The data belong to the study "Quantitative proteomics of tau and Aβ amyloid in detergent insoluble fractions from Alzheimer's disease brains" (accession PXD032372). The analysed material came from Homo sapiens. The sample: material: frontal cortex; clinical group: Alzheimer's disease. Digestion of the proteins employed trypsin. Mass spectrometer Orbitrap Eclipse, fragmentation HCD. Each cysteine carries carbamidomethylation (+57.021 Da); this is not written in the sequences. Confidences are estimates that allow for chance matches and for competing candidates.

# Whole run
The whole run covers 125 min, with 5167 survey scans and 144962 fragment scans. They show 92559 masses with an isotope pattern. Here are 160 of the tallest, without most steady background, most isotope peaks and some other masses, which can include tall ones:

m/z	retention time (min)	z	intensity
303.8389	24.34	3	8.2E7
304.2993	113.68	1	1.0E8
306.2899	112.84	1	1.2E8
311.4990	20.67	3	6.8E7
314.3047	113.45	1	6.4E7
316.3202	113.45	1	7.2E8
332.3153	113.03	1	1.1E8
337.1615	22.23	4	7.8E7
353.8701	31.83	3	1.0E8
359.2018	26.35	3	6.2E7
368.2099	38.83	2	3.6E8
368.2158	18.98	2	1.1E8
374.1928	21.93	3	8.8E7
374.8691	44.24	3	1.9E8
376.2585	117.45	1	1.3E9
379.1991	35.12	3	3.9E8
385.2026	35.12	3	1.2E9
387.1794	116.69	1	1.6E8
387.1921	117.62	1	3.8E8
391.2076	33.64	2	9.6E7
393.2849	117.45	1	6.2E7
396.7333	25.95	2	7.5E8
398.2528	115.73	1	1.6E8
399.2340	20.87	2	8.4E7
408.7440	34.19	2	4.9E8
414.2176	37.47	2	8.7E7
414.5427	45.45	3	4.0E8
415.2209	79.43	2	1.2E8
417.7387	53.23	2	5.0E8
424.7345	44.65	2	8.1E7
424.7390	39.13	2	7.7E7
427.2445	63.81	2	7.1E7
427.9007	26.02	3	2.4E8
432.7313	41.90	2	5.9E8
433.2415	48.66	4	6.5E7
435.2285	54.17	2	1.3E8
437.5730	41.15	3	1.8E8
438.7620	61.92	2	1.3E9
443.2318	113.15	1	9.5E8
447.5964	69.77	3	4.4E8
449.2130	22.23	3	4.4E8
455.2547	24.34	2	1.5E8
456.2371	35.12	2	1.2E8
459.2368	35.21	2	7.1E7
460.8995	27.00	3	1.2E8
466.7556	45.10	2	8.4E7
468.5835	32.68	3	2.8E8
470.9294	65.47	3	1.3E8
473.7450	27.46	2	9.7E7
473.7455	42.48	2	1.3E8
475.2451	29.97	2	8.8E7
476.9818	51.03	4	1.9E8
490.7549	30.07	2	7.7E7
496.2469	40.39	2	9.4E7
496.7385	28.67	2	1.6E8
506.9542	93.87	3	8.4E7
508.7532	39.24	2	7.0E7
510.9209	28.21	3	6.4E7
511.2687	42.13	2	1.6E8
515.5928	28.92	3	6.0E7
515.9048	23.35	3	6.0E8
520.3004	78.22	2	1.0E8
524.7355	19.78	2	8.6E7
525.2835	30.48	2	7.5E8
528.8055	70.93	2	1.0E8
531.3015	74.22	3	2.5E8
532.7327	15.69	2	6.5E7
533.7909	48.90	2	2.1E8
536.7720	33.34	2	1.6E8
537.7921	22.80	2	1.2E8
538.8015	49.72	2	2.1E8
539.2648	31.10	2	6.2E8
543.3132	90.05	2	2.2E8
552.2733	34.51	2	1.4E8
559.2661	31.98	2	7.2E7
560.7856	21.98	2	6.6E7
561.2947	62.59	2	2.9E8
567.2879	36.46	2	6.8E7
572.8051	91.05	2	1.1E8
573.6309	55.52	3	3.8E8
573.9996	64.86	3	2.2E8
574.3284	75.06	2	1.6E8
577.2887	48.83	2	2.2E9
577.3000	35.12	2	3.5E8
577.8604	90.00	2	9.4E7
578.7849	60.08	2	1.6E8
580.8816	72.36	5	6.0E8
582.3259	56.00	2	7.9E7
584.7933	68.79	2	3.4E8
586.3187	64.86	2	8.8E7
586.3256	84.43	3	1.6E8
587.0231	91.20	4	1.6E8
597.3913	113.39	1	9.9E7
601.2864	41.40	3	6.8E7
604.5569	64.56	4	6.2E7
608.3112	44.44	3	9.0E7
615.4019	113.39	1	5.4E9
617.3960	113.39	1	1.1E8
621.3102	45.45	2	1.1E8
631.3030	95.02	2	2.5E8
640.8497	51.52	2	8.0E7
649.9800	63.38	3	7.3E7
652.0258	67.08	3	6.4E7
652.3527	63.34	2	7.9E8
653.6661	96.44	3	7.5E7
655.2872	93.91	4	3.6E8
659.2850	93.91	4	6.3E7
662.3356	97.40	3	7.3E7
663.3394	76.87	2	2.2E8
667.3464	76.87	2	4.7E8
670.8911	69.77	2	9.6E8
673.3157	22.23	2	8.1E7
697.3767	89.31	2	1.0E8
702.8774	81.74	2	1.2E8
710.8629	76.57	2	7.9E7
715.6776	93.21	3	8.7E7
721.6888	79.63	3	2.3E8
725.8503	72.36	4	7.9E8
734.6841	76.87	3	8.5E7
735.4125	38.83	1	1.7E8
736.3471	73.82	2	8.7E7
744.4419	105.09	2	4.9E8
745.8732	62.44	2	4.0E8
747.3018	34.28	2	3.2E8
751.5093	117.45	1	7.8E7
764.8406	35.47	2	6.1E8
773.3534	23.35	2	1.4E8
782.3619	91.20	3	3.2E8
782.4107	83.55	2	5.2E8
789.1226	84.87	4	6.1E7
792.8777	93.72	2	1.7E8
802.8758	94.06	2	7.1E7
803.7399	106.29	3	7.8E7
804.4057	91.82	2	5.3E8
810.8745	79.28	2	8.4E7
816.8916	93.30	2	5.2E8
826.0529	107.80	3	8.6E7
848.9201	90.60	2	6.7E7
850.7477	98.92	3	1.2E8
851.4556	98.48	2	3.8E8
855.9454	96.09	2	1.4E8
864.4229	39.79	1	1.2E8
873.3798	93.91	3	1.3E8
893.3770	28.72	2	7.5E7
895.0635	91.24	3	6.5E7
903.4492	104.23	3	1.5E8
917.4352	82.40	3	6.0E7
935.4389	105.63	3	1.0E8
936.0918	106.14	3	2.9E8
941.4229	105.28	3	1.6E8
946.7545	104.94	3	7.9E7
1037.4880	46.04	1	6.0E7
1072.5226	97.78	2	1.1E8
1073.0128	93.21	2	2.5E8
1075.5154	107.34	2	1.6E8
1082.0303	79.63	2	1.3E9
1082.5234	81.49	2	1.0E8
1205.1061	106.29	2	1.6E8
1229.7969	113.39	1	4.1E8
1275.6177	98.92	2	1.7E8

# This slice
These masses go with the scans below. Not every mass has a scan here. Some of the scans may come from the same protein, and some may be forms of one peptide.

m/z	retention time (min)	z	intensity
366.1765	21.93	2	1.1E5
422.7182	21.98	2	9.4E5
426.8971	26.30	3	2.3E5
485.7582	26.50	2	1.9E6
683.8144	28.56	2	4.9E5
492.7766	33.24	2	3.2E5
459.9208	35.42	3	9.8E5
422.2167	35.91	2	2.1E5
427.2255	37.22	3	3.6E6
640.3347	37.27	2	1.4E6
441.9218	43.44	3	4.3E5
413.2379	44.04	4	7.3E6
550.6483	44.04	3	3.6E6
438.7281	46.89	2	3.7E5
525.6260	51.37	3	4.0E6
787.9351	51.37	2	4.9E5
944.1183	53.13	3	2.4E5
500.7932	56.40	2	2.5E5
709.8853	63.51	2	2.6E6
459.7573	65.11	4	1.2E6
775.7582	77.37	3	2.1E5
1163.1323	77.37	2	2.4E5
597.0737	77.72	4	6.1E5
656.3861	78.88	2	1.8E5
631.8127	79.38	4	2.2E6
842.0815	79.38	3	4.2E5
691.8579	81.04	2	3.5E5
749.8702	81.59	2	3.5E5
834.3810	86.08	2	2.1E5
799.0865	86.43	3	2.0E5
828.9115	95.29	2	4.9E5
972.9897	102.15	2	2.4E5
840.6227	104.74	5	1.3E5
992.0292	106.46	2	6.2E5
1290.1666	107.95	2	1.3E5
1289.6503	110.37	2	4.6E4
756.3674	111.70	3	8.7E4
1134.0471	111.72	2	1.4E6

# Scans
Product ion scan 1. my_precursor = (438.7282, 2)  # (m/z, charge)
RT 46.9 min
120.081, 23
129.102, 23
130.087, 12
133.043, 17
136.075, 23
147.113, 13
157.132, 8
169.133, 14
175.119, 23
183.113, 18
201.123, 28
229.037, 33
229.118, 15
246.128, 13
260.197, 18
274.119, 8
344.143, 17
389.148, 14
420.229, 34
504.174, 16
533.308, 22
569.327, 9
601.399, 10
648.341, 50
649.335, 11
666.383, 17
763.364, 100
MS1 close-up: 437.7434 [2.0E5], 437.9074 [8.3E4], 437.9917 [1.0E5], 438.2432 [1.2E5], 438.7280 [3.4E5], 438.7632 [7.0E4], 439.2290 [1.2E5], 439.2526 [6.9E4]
Peptide call: LDDICLK
Match confidence: firm, 99%
Could also be: nothing close
From: Calmodulin-regulated spectrin-associated protein 1 (CAMSAP1, Q5T5Y3)
What each peak is: y1-H2O (129.102), y1-NH3 (130.087), imm. C(cam) (133.043), y1 (147.113), a2 (201.123), b2 (229.118), IC-CO internal (246.128), y2 (260.197), IC internal (274.119), b3 (344.143), DIC internal (389.148), y3 (420.229), DDIC internal (504.174), y4 (533.308), y5 (648.341), y6 (763.364)

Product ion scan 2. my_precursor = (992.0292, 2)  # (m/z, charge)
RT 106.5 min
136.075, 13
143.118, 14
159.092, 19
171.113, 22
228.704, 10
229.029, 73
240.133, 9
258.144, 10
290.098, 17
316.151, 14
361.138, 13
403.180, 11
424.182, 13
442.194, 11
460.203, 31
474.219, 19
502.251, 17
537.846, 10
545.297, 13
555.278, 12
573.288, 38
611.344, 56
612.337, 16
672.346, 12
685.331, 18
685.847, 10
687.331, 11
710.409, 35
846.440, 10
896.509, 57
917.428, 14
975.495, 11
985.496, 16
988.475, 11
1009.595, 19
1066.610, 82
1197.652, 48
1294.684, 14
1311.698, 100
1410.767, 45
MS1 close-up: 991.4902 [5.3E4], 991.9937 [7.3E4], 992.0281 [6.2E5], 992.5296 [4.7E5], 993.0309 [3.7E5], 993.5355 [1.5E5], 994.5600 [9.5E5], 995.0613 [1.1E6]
Peptide call: VASSDLVNMGISVVSYTLK
Match confidence: firm, 99%
Could also be: nothing close
From: Flotillin-1 (FLOT1, O75955)
What each peak is: imm. Y (136.075), a2 (143.118), b2 (171.113), b3-H2O (240.133), b3 (258.144), SSD internal (290.098), SDL internal (316.151), ASSD internal (361.138), SSDL internal (403.180), b5-H2O (442.194), b5 (460.203), a6 (545.297), b6-H2O (555.278), b6 (573.288), y5 (611.344), b7 (672.346), y6 (710.409), y8 (896.509), b9 (917.428), y9 (1009.595), y10 (1066.610), y11 (1197.652), y12-NH3 (1294.684), y12 (1311.698), y13 (1410.767)

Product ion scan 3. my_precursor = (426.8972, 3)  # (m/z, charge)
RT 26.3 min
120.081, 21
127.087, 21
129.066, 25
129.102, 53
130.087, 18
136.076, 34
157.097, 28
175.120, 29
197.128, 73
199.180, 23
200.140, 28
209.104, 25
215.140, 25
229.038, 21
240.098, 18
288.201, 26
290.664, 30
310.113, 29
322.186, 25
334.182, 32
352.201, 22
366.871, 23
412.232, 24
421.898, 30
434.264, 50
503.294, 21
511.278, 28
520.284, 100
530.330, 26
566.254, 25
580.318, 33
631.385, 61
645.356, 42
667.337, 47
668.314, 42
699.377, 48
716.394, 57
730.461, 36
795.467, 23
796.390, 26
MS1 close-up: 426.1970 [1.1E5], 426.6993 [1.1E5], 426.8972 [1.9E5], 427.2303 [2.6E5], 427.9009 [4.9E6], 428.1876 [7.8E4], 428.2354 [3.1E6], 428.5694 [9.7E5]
Peptide call: QQLLESPAHQK
Match confidence: good, 90%
Could also be: nothing close
From: Calmodulin-regulated spectrin-associated protein 1 (CAMSAP1, Q5T5Y3)
What each peak is: y1-H2O (129.102), y1-NH3 (130.087), b2-NH3 (240.098), y5++ (290.664), y6++ (334.182), b3-H2O (352.201), y3 (412.232), y5 (580.318), b6 (699.377), y7 (796.390)

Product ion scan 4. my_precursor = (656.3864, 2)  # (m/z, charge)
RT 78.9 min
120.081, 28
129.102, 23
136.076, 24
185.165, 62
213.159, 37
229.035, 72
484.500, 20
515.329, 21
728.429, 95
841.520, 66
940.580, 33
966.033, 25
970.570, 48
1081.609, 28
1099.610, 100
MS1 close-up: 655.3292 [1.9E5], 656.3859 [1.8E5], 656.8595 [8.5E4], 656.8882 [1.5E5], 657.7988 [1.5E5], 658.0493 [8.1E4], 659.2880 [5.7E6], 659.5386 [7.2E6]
Peptide call: VIEELNVVLQR
Match confidence: firm, 99%
Could also be: nothing close
From: Arf-GAP with Rho-GAP domain, ANK repeat and PH domain-containing protein 2 (ARAP2, Q8WZ64)
What each peak is: a2 (185.165), b2 (213.159), y4 (515.329), y6 (728.429), y7 (841.520), y8 (970.570), y9-H2O (1081.609), y9 (1099.610)

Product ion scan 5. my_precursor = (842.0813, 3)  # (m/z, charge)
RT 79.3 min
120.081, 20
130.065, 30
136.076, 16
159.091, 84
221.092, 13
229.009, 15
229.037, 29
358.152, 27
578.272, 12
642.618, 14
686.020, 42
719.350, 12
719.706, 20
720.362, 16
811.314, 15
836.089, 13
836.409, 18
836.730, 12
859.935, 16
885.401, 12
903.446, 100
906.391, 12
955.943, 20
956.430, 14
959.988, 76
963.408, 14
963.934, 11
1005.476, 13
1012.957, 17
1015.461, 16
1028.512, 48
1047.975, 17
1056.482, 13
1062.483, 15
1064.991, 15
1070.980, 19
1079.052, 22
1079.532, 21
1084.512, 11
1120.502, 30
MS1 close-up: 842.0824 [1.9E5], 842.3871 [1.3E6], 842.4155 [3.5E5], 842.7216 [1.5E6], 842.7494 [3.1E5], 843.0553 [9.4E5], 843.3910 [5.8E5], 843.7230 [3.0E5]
Peptide call: YGFTHLSTGELLREELASESER
Match confidence: good, 90%
Could also be: nothing close
From: Adenylate kinase isoenzyme 5 (AK5, Q9Y6K8)
What each peak is: imm. F (120.081), imm. Y (136.076), b2 (221.092), b6 (719.350), precursor-NH3+++ (836.409), y15++ (859.935), y16++ (903.446), y17++ (959.988), y18++ (1028.512)

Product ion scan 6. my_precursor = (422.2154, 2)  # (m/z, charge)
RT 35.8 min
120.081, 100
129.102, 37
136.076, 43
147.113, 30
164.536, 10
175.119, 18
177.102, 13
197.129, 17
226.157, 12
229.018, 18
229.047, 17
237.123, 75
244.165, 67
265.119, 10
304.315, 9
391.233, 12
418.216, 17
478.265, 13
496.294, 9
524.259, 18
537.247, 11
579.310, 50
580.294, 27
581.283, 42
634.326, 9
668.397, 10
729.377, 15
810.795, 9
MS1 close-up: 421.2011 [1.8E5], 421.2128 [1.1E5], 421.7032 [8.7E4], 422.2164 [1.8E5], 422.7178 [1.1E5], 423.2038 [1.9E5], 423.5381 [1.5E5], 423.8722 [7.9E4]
Peptide call: TYTSFPK
Match confidence: firm, 99%
Could also be: nothing close
From: Bridge-like lipid transfer protein family member 3B (BLTP3B, A0JNW5)
What each peak is: imm. F (120.081), y1-H2O (129.102), imm. Y (136.076), y1 (147.113), y2-H2O (226.157), a2 (237.123), y2 (244.165), b2 (265.119), y3 (391.233), y4 (478.265), y5 (579.310)

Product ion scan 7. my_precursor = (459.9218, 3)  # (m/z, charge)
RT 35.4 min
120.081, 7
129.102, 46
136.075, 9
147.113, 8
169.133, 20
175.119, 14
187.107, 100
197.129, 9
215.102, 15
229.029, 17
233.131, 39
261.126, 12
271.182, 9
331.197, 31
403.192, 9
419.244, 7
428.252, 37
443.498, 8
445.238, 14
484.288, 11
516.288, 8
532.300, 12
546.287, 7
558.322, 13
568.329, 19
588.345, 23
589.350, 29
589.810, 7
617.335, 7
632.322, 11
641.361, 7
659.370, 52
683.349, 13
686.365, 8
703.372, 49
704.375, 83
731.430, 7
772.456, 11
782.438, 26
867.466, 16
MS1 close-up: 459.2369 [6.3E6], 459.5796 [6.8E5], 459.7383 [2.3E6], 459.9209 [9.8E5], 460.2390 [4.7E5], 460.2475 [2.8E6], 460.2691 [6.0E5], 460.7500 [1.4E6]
Peptide call: AKDPVALHELER
Match confidence: good, 90%
Could also be: nothing close
From: Calmodulin-regulated spectrin-associated protein 1 (CAMSAP1, Q5T5Y3)
What each peak is: y1 (175.119), y9++ (532.300), y4 (546.287), y10++ (589.810), y5 (683.349), y7 (867.466)
Probable co-eluting peptide: M(+15.99)LTINPSK, 2+, precursor 460.25. Ions: y1 (147.113), b2 (261.126), y3 (331.197), y4 (445.238), y5 (558.322), y6 (659.370), y7 (772.456)

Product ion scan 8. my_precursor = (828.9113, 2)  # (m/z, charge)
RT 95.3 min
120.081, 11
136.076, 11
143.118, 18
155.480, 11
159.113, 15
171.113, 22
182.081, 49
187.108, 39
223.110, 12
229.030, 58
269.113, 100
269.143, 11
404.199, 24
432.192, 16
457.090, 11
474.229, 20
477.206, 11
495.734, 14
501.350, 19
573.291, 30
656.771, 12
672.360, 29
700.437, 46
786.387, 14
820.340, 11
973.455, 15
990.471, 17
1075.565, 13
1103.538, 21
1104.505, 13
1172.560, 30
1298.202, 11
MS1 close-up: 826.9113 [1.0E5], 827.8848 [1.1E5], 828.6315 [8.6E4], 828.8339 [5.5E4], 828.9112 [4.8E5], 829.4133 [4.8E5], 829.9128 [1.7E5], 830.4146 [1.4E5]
Against scan 2, the neutral mass is about 326.24 Da lighter. Shared peaks include scan 2's b2, b6 and b7.
Peptide call: VASSDLVNM(+15.99)GISVVSY
Match confidence: firm, 99%
Could also be: nothing close
From: Flotillin-1 (FLOT1, O75955)
What each peak is: imm. Y (136.076), a2 (143.118), SV-CO internal (159.113), b2 (171.113), y1 (182.081), SV internal (187.108), y2 (269.113), NM(+15.99)GI internal (432.192), b6 (573.291), b7 (672.360), b8 (786.387), b10 (990.471), b11 (1103.538), b12-H2O (1172.560)

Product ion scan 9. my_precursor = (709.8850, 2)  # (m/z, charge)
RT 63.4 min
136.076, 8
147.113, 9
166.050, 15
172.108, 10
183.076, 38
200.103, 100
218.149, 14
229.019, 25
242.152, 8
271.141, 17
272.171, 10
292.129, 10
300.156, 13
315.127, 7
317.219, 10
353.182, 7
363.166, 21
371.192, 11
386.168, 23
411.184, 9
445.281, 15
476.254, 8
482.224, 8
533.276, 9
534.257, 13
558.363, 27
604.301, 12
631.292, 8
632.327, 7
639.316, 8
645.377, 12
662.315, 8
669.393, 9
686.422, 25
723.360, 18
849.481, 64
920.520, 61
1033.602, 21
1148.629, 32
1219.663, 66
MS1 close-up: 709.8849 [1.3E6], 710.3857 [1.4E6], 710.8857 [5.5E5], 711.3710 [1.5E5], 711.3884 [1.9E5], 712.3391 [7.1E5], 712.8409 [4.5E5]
Peptide call: AQADLAYQLQVAK
Match confidence: firm, 99%
Could also be: nothing close
From: Flotillin-1 (FLOT1, O75955)
What each peak is: imm. Y (136.076), y1 (147.113), a2 (172.108), b2-NH3 (183.076), b2 (200.103), y2 (218.149), QL internal (242.152), b3 (271.141), YQ internal (292.129), ADL internal (300.156), y3 (317.219), AYQ internal (363.166), ADLA internal (371.192), b4 (386.168), y4 (445.281), LAYQ internal (476.254), b5-NH3 (482.224), YQLQ internal (533.276), y5 (558.363), y6-NH3 (669.393), y6 (686.422), y7 (849.481), y8 (920.520), y9 (1033.602), y10 (1148.629), y11 (1219.663)

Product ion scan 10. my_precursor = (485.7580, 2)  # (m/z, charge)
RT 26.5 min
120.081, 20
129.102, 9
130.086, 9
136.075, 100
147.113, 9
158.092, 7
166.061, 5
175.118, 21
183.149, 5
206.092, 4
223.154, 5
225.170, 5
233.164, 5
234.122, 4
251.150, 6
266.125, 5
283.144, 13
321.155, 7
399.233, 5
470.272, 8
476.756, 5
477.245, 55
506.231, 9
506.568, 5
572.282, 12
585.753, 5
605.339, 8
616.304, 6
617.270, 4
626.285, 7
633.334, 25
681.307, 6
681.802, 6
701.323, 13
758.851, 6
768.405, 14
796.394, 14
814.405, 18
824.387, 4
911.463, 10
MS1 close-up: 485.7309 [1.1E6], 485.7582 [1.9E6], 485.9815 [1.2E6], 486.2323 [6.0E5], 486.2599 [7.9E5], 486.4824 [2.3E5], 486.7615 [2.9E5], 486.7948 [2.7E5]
Peptide call: RLEAYYR
Match confidence: firm, 99%
Could also be: nothing close
From: Adenylate kinase isoenzyme 5 (AK5, Q9Y6K8)
What each peak is: imm. Y (136.075), y1-NH3 (158.092), y1 (175.118), y2-NH3 (321.155), b3 (399.233), b4 (470.272), precursor-H2O++ (476.756), precursor-NH3++ (477.245), y4 (572.282), a5 (605.339), b5-NH3 (616.304), b5 (633.334), y5 (701.323), a6 (768.405), b6 (796.394), y6 (814.405)

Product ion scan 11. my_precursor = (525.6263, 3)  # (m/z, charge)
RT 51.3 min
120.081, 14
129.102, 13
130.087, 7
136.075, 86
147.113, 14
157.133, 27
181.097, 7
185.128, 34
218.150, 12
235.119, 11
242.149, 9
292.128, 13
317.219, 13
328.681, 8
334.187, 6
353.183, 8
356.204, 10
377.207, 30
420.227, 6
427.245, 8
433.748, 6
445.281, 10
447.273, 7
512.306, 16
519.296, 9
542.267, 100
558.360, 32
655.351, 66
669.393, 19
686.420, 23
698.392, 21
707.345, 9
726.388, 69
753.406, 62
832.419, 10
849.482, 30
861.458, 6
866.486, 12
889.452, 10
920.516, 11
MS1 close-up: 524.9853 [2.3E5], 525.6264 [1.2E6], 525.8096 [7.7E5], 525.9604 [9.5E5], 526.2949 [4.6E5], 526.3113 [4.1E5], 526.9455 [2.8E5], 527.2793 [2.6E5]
Relative to scan 9, this peptide measures about 156.10 Da heavier. Recurring here: that scan's y1, y2, y3, y4, y5, y6, y7 and y8. Moved by the same mass: that scan's b2 to 356.204 (b3 here), b3 to 427.245 (b4 here), b4 to 542.267 (b5 here).
Peptide call: RAQADLAYQLQVAK
Match confidence: firm, 99%
Could also be: nothing close
From: Flotillin-1 (FLOT1, O75955)
What each peak is: y1-H2O (129.102), y1-NH3 (130.087), imm. Y (136.075), y1 (147.113), y2 (218.150), QL internal (242.149), YQ internal (292.128), y3 (317.219), b3 (356.204), b4 (427.245), y4 (445.281), b5 (542.267), y5 (558.360), b6 (655.351), y6-NH3 (669.393), y6 (686.420), a7 (698.392), b7 (726.388), y7 (849.482), a8 (861.458), b8 (889.452), y8 (920.516)
Probable co-eluting peptide: ALLPHVLCK, 2+, precursor 525.81. Ions: b2 (185.128), y3 (420.227), y4 (519.296), y6 (753.406), y7 (866.486)

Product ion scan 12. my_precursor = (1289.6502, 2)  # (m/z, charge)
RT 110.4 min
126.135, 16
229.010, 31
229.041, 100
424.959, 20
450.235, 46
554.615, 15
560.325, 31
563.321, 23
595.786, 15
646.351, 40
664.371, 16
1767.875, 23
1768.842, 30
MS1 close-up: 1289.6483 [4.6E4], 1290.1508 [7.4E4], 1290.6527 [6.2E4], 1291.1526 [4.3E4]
Peptide call: (-17.03)-QPIQITM(+15.99)PFTDIGTFETVWQVK
Match confidence: tentative, 60%
Could also be: nothing close
From: CB1 cannabinoid receptor-interacting protein 1 (CNRIP1, Q96F85), if the peptide is right
What each peak is: b4 (450.235), y4 (560.325), b5 (563.321), b6-H2O (646.351), b6 (664.371), y15 (1767.875)

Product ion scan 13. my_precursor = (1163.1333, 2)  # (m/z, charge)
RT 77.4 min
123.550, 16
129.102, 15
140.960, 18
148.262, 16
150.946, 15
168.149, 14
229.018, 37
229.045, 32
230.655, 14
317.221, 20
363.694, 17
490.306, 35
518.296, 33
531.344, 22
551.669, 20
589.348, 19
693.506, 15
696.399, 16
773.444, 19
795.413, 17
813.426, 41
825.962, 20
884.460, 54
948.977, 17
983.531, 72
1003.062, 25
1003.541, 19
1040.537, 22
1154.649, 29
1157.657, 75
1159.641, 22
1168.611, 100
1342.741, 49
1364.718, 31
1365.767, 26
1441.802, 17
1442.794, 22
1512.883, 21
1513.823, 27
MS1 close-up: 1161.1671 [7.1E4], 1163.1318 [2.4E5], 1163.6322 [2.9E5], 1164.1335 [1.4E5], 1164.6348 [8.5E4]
Peptide call: (-17.03)-QPIPVASHAVGQPVSTGGQTLVAK
Match confidence: good, 90%
Could also be: nothing close
From: Myocardin-related transcription factor B (MRTFB, Q9ULH7)
What each peak is: y1-H2O (129.102), y3 (317.221), a5 (490.306), b5 (518.296), y5 (531.344), y8 (773.444), b8-H2O (795.413), b8 (813.426), b9 (884.460), b10 (983.531), b11 (1040.537), y12 (1157.657), b12 (1168.611), y14 (1342.741), b14 (1364.718), y15 (1441.802), y15 isotope (1442.794)

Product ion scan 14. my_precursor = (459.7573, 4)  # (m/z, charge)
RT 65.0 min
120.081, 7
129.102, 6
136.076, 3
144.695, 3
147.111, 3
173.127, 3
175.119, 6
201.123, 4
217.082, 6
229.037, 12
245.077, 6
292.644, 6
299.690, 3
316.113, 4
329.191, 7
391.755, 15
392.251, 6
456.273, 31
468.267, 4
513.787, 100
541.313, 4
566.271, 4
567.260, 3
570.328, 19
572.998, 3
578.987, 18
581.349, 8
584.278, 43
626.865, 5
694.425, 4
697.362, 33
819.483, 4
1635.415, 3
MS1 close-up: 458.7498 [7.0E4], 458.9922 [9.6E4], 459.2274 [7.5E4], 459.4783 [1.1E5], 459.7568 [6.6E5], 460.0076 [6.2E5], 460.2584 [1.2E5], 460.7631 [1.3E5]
Peptide call: FADIHIIGDINIRPNK
Match confidence: good, 90%
Could also be: nothing close
From: Solute carrier family 12 member 1 (SLC12A1, Q13621)
What each peak is: imm. F (120.081), y1-H2O (129.102), y1 (147.111), b5++ (292.644), y9++ (513.787), b5-H2O (566.271), y10++ (570.328), b5 (584.278), y11++ (626.865), b6 (697.362)

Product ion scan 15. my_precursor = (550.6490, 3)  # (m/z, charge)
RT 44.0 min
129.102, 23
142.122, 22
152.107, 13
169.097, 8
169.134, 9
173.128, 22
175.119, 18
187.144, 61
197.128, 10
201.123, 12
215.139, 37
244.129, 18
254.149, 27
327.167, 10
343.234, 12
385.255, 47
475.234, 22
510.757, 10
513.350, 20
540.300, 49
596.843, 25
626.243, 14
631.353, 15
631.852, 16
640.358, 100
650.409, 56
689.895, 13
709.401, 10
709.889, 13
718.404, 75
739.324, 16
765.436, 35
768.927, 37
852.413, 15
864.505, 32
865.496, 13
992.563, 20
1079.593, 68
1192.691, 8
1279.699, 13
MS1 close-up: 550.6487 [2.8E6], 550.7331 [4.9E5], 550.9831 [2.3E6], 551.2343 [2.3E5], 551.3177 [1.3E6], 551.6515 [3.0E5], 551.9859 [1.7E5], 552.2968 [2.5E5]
Peptide call: LTGVSISQVN(+0.98)HKPLR
Match confidence: firm, 99%
Could also be: nothing close
From: Flotillin-1 (FLOT1, O75955)
What each peak is: SI-CO internal (173.128), y1 (175.119), a2 (187.144), b2-H2O (197.128), SI internal (201.123), b2 (215.139), GVS internal (244.129), b3-H2O (254.149), y3 (385.255), y4 (513.350), y9++ (540.300), y10++ (596.843), y11-H2O++ (631.353), y11-NH3++ (631.852), y11++ (640.358), y5 (650.409), y12++ (689.895), y13-H2O++ (709.401), y13-NH3++ (709.889), y13++ (718.404), y6 (765.436), y14++ (768.927), y7 (864.505), y8 (992.563), y9 (1079.593)

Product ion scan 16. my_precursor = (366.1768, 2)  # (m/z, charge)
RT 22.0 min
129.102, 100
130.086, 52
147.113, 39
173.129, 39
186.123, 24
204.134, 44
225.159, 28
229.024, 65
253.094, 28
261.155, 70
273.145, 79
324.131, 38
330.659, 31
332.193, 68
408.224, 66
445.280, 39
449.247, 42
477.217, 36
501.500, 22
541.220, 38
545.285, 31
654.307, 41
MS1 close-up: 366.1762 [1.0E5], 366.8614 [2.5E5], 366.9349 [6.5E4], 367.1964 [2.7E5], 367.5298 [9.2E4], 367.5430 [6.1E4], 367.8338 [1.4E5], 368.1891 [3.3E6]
Peptide call: ADHFGGK
Match confidence: firm, 99%
Could also be: nothing close
From: Putative RNA-binding protein Luc7-like 2 (LUC7L2, Q9Y383) (or a close relative)
What each peak is: y1-H2O (129.102), y1-NH3 (130.086), y1 (147.113), y2-H2O (186.123), y2 (204.134), DH internal (253.094), y3 (261.155), y5++ (273.145), b3 (324.131), y6++ (330.659), y4 (408.224), y5 (545.285)

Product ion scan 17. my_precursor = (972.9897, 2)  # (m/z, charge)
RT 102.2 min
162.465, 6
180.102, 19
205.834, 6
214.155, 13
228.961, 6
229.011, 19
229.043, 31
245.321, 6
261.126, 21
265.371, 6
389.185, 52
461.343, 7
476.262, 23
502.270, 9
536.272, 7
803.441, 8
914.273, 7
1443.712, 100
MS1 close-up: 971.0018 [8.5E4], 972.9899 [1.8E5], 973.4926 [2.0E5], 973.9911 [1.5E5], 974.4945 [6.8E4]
Peptide call: LM(+15.99)QIPDEEGIVIDGFPR
Match confidence: good, 90%
Could also be: nothing close
From: Adenylate kinase isoenzyme 5 (AK5, Q9Y6K8)
What each peak is: b2 (261.126), b3 (389.185), y4 (476.262), b4 (502.270), y7 (803.441), y13 (1443.712)

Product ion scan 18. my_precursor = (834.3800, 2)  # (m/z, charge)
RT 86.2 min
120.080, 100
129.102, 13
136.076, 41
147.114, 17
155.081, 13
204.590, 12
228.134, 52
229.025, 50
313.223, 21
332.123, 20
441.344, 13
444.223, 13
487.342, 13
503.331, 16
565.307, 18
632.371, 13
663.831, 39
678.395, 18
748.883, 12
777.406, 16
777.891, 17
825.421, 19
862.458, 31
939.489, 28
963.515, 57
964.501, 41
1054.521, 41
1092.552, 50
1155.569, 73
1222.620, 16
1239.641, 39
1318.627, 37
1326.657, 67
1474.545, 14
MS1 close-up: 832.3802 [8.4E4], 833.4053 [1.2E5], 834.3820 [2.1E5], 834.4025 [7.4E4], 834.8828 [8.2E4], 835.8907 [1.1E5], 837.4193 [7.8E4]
Peptide call: DSFYTDSSSILNYR
Match confidence: good, 90%
Could also be: nothing close
From: Bridge-like lipid transfer protein family member 3B (BLTP3B, A0JNW5)
What each peak is: imm. F (120.080), imm. Y (136.076), b3-H2O (332.123), y4 (565.307), y5 (678.395), y8 (939.489), y9 (1054.521), y10 (1155.569), y11 (1318.627)

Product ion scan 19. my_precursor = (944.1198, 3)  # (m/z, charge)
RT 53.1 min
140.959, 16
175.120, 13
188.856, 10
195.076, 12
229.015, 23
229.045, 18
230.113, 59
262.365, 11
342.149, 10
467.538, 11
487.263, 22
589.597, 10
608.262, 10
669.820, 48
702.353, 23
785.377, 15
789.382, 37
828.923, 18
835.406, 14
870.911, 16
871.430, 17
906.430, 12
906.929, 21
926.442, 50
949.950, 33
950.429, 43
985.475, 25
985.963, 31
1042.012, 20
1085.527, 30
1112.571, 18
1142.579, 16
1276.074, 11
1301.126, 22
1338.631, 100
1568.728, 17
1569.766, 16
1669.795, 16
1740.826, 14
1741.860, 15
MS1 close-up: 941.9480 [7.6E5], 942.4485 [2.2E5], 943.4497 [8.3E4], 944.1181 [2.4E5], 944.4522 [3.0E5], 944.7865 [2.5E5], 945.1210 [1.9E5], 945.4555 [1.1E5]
Peptide call: TQSGSSLSLASAATTEPESVHSGGTPSQR
Match confidence: firm, 99%
Could also be: nothing close
From: Calmodulin-regulated spectrin-associated protein 1 (CAMSAP1, Q5T5Y3)
What each peak is: y1 (175.120), b2 (230.113), y4 (487.263), y13++ (669.820), y7 (702.353), y8 (789.382), y16++ (835.406), y17++ (870.911), y18++ (906.430), y18++ isotope (906.929), y9 (926.442), y19++ (949.950), y20++ (985.475), y21++ (1042.012), y22++ (1085.527), y27++ (1301.126), y13 (1338.631), y15 (1568.728), y16 (1669.795), y17 (1740.826)

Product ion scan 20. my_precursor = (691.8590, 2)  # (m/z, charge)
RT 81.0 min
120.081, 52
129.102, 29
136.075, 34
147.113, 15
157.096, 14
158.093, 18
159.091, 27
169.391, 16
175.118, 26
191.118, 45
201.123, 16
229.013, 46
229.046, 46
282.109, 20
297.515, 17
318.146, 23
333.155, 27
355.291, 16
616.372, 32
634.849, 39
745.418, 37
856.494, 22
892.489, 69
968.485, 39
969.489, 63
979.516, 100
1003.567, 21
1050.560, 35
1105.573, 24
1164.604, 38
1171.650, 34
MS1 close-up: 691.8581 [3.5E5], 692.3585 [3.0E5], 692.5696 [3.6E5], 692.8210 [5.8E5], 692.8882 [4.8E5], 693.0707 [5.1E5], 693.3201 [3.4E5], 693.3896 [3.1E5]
Peptide call: AFNASFELSQLR
Match confidence: firm, 99%
Could also be: nothing close
From: Bridge-like lipid transfer protein family member 3B (BLTP3B, A0JNW5)
What each peak is: imm. F (120.081), y1-NH3 (158.093), y1 (175.118), a2 (191.118), LS internal (201.123), b3 (333.155), y5 (616.372), y6 (745.418), y7 (892.489), y8 (979.516), y9 (1050.560), y10 (1164.604)

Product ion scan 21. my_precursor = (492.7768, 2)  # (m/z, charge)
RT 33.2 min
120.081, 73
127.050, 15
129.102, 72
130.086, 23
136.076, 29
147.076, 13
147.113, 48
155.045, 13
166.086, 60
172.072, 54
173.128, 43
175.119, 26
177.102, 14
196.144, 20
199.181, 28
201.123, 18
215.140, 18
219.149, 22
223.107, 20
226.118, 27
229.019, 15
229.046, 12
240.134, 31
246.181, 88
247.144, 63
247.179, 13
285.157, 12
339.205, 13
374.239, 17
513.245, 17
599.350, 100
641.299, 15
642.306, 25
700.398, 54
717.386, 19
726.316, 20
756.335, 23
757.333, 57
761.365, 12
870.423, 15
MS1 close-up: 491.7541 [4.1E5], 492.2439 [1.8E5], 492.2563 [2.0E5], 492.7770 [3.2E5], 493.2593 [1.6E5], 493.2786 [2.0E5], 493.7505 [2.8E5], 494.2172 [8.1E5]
Peptide call: GNITPQLNK
Match confidence: firm, 99%
Could also be: nothing close
From: Bridge-like lipid transfer protein family member 3B (BLTP3B, A0JNW5)
What each peak is: y1-H2O (129.102), y1-NH3 (130.086), y1 (147.113), b2-NH3 (155.045), b2 (172.072), b3 (285.157), PQL internal (339.205), y3 (374.239), y5 (599.350), y6 (700.398)

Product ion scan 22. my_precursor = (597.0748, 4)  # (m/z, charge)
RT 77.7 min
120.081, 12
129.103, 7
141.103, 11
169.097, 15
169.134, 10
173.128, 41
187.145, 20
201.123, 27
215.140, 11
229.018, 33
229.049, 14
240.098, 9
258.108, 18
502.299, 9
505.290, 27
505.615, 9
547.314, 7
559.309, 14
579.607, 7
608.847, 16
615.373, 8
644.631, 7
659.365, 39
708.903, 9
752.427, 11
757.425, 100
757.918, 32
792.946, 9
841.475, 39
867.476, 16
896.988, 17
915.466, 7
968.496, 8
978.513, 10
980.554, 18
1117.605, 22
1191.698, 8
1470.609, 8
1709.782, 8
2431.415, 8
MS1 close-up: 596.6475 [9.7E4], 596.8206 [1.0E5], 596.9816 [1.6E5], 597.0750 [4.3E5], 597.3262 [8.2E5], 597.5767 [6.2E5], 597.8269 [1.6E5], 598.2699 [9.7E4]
Peptide call: SSTVSLEPAPVTVHIDHLVVER
Match confidence: firm, 99%
Could also be: nothing close
From: Bridge-like lipid transfer protein family member 3B (BLTP3B, A0JNW5)
What each peak is: PA-CO internal (141.103), PA internal (169.097), TV-CO internal (173.128), TV internal (201.123), b3-H2O (258.108), y4 (502.299), y13+++ (505.290), y9++ (559.309), y10++ (608.847), y5 (615.373), y11++ (659.365), y12++ (708.903), y6 (752.427), y13++ (757.425), y14++ (792.946), y15++ (841.475), y7 (867.476), y16-H2O++ (896.988), y8 (980.554), y9 (1117.605)

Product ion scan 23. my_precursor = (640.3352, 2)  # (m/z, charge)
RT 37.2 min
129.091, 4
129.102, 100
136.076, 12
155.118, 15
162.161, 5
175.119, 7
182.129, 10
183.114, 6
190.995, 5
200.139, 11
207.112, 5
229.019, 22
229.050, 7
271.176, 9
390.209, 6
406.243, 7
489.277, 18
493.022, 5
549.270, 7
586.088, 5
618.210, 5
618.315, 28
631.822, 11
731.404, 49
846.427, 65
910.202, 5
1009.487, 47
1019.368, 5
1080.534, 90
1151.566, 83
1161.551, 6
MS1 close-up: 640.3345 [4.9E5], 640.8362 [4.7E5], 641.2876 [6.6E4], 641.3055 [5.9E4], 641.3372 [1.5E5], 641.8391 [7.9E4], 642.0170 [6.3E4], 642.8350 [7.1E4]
Peptide call: KAAYDIEVNTR
Match confidence: firm, 99%
Could also be: nothing close
From: Flotillin-1 (FLOT1, O75955)
What each peak is: imm. Y (136.076), y1 (175.119), b2-H2O (182.129), b2-NH3 (183.114), b2 (200.139), b3 (271.176), y3 (390.209), y4 (489.277), b5 (549.270), y5 (618.315), precursor-NH3++ (631.822), y6 (731.404), y7 (846.427), y8 (1009.487), y9 (1080.534), y10 (1151.566)

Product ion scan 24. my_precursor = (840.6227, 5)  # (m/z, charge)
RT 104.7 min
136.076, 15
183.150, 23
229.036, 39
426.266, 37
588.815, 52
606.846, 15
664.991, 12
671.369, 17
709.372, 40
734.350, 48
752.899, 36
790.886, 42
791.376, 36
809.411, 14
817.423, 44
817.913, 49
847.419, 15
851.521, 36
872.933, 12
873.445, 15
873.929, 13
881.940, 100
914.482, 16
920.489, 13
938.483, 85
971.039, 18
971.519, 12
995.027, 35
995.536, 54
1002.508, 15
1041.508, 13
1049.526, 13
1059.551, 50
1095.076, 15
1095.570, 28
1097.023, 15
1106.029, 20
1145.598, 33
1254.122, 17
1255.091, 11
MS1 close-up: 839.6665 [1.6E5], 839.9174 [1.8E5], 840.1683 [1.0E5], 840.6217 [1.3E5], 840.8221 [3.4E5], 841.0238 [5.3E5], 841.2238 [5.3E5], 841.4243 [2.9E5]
Peptide call: LPPIHQFSIESDTDLSETAELIEEYEVFDPTRPRPK
Match confidence: good, 90%
Could also be: nothing close
From: Adenylate kinase isoenzyme 5 (AK5, Q9Y6K8)
What each peak is: imm. Y (136.076), a2 (183.150), y7++ (426.266), y10++ (606.846), y11++ (671.369), y12++ (752.899), b14++ (790.886), y13++ (817.423), b15++ (847.419), y7 (851.521), y14-H2O++ (872.933), y14++ (881.940), y15++ (938.483), y16++ (995.027), y16++ isotope (995.536), b19++ (1041.508), y17++ (1059.551), y18++ (1095.076), y18++ isotope (1095.570), b20-H2O++ (1097.023), b20++ (1106.029), y19++ (1145.598)

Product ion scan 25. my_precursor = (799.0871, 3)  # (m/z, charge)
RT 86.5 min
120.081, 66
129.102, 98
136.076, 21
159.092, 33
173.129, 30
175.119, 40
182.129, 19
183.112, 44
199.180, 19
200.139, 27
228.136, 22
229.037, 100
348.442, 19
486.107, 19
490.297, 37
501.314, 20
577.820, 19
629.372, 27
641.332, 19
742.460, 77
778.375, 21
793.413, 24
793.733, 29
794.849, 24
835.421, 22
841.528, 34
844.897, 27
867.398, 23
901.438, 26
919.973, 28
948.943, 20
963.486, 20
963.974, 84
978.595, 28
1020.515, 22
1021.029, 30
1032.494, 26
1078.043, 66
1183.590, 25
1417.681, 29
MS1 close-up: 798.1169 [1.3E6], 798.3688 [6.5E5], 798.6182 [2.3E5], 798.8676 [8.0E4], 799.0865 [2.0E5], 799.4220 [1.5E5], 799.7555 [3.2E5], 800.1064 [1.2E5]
Peptide call: KLDLSGLTDDETEHVLQVVQR
Match confidence: good, 90%
Could also be: nothing close
From: Rab effector MyRIP (MYRIP, Q8NFW9)
What each peak is: y1 (175.119), y4 (501.314), y5 (629.372), y6 (742.460), precursor-NH3+++ (793.413), y7 (841.528), y16++ (919.973), y17++ (963.486), y8 (978.595), b13 (1417.681)

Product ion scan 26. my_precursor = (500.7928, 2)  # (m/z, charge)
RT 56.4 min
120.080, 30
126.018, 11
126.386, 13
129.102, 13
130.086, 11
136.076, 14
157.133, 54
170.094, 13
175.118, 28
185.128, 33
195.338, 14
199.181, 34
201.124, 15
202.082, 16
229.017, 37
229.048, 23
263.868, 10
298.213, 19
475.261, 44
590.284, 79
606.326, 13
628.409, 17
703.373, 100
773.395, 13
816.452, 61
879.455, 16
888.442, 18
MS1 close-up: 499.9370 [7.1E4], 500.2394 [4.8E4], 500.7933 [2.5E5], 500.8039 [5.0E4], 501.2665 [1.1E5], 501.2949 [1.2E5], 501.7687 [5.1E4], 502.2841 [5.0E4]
Peptide call: ALILDSVNR
Match confidence: firm, 99%
Could also be: nothing close
From: Arf-GAP with Rho-GAP domain, ANK repeat and PH domain-containing protein 2 (ARAP2, Q8WZ64)
What each peak is: a2 (157.133), y1 (175.118), b2 (185.128), b3 (298.213), y4 (475.261), y5 (590.284), y6 (703.373), y7 (816.452)

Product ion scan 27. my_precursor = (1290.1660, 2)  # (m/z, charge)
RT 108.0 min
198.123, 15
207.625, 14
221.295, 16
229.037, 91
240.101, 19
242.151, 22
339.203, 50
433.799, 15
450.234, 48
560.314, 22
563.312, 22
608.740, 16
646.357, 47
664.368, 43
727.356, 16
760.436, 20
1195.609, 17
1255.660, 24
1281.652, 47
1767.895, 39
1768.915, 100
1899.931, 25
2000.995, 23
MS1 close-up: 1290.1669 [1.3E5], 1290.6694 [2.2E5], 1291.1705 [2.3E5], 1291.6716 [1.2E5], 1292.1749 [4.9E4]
Peptide call: QPIQITMPFTDIGTFETVWQVK
Match confidence: tentative, 60%
Could also be: nothing close
From: CB1 cannabinoid receptor-interacting protein 1 (CNRIP1, Q96F85), if the peptide is right
What each peak is: a2 (198.123), IQ internal (242.151), b3 (339.203), b4-NH3 (450.234), y4 (560.314), b5-NH3 (563.312), b6-NH3 (664.368), y6 (760.436), precursor-NH3++ (1281.652), y15 (1767.895)

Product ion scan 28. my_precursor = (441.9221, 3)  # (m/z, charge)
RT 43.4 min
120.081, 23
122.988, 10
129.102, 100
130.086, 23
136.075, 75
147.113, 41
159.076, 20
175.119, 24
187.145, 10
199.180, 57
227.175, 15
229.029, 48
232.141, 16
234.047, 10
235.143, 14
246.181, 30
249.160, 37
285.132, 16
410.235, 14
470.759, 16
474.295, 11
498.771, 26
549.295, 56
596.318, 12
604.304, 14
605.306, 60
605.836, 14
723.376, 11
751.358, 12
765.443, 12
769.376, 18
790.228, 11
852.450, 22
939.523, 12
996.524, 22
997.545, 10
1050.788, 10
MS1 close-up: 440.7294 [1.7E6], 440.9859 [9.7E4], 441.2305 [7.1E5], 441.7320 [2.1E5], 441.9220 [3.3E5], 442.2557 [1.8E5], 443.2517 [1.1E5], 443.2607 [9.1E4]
Peptide call: LLTGSSYKVEVK
Match confidence: firm, 99%
Could also be: nothing close
From: CB1 cannabinoid receptor-interacting protein 1 (CNRIP1, Q96F85)
What each peak is: y1-H2O (129.102), y1-NH3 (130.086), imm. Y (136.075), y1 (147.113), TG internal (159.076), a2 (199.180), b2 (227.175), y2 (246.181), y4 (474.295), y9++ (498.771), y10++ (549.295), y11++ (605.836), y6 (765.443), y8 (939.523), y9 (996.524)

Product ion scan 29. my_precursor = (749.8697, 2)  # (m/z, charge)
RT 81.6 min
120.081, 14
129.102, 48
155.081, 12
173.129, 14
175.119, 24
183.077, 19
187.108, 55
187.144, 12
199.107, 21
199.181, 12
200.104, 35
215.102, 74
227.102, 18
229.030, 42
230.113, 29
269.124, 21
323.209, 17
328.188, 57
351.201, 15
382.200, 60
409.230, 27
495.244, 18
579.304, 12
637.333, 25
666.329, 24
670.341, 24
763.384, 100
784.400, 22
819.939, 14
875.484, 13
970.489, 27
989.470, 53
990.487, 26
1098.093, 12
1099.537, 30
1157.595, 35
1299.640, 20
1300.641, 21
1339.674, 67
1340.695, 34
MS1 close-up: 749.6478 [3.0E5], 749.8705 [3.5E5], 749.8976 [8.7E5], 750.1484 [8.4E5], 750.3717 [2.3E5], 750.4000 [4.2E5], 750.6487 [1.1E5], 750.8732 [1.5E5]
Peptide call: AQSLEWFYNNVK
Match confidence: good, 90%
Could also be: nothing close
From: Rab effector MyRIP (MYRIP, Q8NFW9)
What each peak is: imm. F (120.081), y1-H2O (129.102), b2-NH3 (183.077), b2 (200.104), b3-H2O (269.124), y5 (637.333), y6 (784.400), y7 (970.489), y10 (1299.640), y10 isotope (1300.641)

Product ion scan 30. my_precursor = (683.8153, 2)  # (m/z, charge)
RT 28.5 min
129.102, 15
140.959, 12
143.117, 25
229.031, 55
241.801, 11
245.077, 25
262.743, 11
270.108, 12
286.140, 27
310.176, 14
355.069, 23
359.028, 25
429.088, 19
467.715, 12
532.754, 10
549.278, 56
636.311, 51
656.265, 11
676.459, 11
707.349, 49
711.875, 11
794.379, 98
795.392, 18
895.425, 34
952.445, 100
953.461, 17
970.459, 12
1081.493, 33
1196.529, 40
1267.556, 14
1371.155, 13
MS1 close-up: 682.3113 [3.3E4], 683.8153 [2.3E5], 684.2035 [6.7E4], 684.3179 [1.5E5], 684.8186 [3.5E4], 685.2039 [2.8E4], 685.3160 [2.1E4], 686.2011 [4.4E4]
Peptide call: VADEGTSASPGGYR
Match confidence: firm, 99%
Could also be: nothing close
From: Rab effector MyRIP (MYRIP, Q8NFW9)
What each peak is: a2 (143.117), DE internal (245.077), b3 (286.140), y5 (549.278), y6 (636.311), y7 (707.349), y8 (794.379), y9 (895.425), y10 (952.445), y11 (1081.493), y12 (1196.529), y13 (1267.556)

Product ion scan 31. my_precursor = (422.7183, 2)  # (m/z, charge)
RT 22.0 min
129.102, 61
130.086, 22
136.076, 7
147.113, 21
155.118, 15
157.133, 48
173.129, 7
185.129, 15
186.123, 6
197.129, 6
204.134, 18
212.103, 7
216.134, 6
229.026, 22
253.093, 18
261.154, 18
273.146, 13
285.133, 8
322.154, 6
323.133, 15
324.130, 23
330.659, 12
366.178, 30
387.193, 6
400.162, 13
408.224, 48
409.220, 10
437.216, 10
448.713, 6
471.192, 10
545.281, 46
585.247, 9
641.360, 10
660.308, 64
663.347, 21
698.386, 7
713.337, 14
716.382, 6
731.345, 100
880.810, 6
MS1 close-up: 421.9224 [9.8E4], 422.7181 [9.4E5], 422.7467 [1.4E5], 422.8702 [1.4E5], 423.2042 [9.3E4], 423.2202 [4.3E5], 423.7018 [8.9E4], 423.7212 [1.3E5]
Against scan 16, the neutral mass is about 113.08 Da heavier. Shared peaks include that scan's y1, y2, y3, y4, y5, y5++ and y6++. Shifted by that mass: that scan's b3 to 437.216 (b4 here).
Peptide call: LADHFGGK
Match confidence: firm, 99%
Could also be: nothing close
From: Putative RNA-binding protein Luc7-like 2 (LUC7L2, Q9Y383) (or a close relative)
What each peak is: y1-H2O (129.102), y1-NH3 (130.086), y1 (147.113), a2 (157.133), b2 (185.129), y2-H2O (186.123), y2 (204.134), DH internal (253.093), y3 (261.154), y5++ (273.146), HF internal (285.133), ADH internal (324.130), y6++ (330.659), y7++ (366.178), DHF internal (400.162), y4 (408.224), a4 (409.220), b4 (437.216), y5 (545.281), y6 (660.308), y7-H2O (713.337), y7 (731.345)

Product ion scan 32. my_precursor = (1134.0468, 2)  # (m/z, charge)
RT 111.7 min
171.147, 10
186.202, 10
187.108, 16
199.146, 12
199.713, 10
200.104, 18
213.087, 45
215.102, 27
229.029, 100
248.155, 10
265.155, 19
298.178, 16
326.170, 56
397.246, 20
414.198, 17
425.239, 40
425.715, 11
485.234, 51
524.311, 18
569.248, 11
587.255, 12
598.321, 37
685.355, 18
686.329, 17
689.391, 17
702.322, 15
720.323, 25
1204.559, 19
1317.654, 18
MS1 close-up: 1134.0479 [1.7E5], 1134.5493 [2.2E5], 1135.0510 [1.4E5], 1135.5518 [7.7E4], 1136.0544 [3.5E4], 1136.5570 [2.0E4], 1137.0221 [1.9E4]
Peptide call: DVAQALSFEDQICTPDLVVF
Match confidence: good, 90%
Could also be: nothing close
From: Adenylate kinase isoenzyme 5 (AK5, Q9Y6K8)
What each peak is: a2 (187.108), b2 (215.102), y2 (265.155), PDL internal (326.170), b4 (414.198), PDLV internal (425.239), b5 (485.234), PDLVV internal (524.311), b6 (598.321), b7 (685.355), y6 (689.391), b11 (1204.559), b12 (1317.654)

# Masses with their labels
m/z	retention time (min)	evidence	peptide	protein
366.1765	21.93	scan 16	ADHFGGK	LUC7L2 (or a close relative)
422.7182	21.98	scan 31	LADHFGGK	LUC7L2 (or a close relative)
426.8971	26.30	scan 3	QQLLESPAHQK	CAMSAP1
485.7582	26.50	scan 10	RLEAYYR	AK5
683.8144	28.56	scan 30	VADEGTSASPGGYR	MYRIP
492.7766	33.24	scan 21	GNITPQLNK	BLTP3B
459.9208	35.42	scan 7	AKDPVALHELER	CAMSAP1
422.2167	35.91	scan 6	TYTSFPK	BLTP3B
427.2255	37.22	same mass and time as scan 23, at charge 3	KAAYDIEVNTR	FLOT1
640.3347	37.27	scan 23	KAAYDIEVNTR	FLOT1
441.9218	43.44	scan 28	LLTGSSYKVEVK	CNRIP1
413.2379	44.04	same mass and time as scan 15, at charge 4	LTGVSISQVN(+0.98)HKPLR	FLOT1
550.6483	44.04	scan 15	LTGVSISQVN(+0.98)HKPLR	FLOT1
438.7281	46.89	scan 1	LDDICLK	CAMSAP1
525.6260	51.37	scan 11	RAQADLAYQLQVAK	FLOT1
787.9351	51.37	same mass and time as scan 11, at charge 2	RAQADLAYQLQVAK	FLOT1
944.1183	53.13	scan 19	TQSGSSLSLASAATTEPESVHSGGTPSQR	CAMSAP1
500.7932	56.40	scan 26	ALILDSVNR	ARAP2
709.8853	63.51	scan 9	AQADLAYQLQVAK	FLOT1
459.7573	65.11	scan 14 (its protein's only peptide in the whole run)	FADIHIIGDINIRPNK	SLC12A1 (rests on one peptide)
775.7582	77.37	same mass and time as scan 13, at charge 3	(-17.03)-QPIPVASHAVGQPVSTGGQTLVAK	MRTFB
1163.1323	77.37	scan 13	(-17.03)-QPIPVASHAVGQPVSTGGQTLVAK	MRTFB
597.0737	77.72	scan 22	SSTVSLEPAPVTVHIDHLVVER	BLTP3B
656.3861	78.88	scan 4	VIEELNVVLQR	ARAP2
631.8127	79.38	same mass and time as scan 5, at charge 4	YGFTHLSTGELLREELASESER	AK5
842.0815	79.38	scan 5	YGFTHLSTGELLREELASESER	AK5
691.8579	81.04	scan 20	AFNASFELSQLR	BLTP3B
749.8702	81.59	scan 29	AQSLEWFYNNVK	MYRIP
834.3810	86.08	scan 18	DSFYTDSSSILNYR	BLTP3B
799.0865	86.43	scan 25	KLDLSGLTDDETEHVLQVVQR	MYRIP
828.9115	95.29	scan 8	VASSDLVNM(+15.99)GISVVSY	FLOT1
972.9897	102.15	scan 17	LM(+15.99)QIPDEEGIVIDGFPR	AK5
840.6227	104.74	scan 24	LPPIHQFSIESDTDLSETAELIEEYEVFDPTRPRPK	AK5
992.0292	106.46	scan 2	VASSDLVNMGISVVSYTLK	FLOT1
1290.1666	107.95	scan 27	QPIQITMPFTDIGTFETVWQVK (uncertain)	CNRIP1, if the peptide is right
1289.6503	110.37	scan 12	(-17.03)-QPIQITM(+15.99)PFTDIGTFETVWQVK (uncertain)	CNRIP1, if the peptide is right
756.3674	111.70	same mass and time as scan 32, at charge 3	DVAQALSFEDQICTPDLVVF	AK5
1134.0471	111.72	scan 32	DVAQALSFEDQICTPDLVVF	AK5

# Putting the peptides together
- Scans 1, 3, 7 and 19: 4 peptides of Calmodulin-regulated spectrin-associated protein 1 (CAMSAP1, Q5T5Y3). These scans cover residues 212-222, 268-274, 987-998 and 1396-1424 of its 1602 residues.
- Scans 2, 8, 9, 11, 15 and 23: 6 peptides of Flotillin-1 (FLOT1, O75955). These scans cover residues 134-152, 220-244 and 411-425 of its 427 residues.
- Scans 4 and 26: 2 peptides of Arf-GAP with Rho-GAP domain, ANK repeat and PH domain-containing protein 2 (ARAP2, Q8WZ64). These scans cover residues 440-448 and 1679-1689 of its 1704 residues.
- Scans 5, 10, 17, 24 and 32: 5 peptides of Adenylate kinase isoenzyme 5 (AK5, Q9Y6K8). These scans cover residues 98-133, 206-242, 400-421 and 517-523 of its 562 residues.
- Scans 6, 18, 20, 21 and 22: 5 peptides of Bridge-like lipid transfer protein family member 3B (BLTP3B, A0JNW5). These scans cover residues 140-151, 639-645, 674-682, 1001-1014 and 1330-1351 of its 1464 residues.
- Scans 16 and 31: 2 peptides of Putative RNA-binding protein Luc7-like 2 (LUC7L2, Q9Y383). These scans cover residues 206-213 of its 392 residues. Each could also come from a close relative.
- Scans 25, 29 and 30: 3 peptides of Rab effector MyRIP (MYRIP, Q8NFW9). These scans cover residues 4-24, 115-126 and 272-285 of its 859 residues.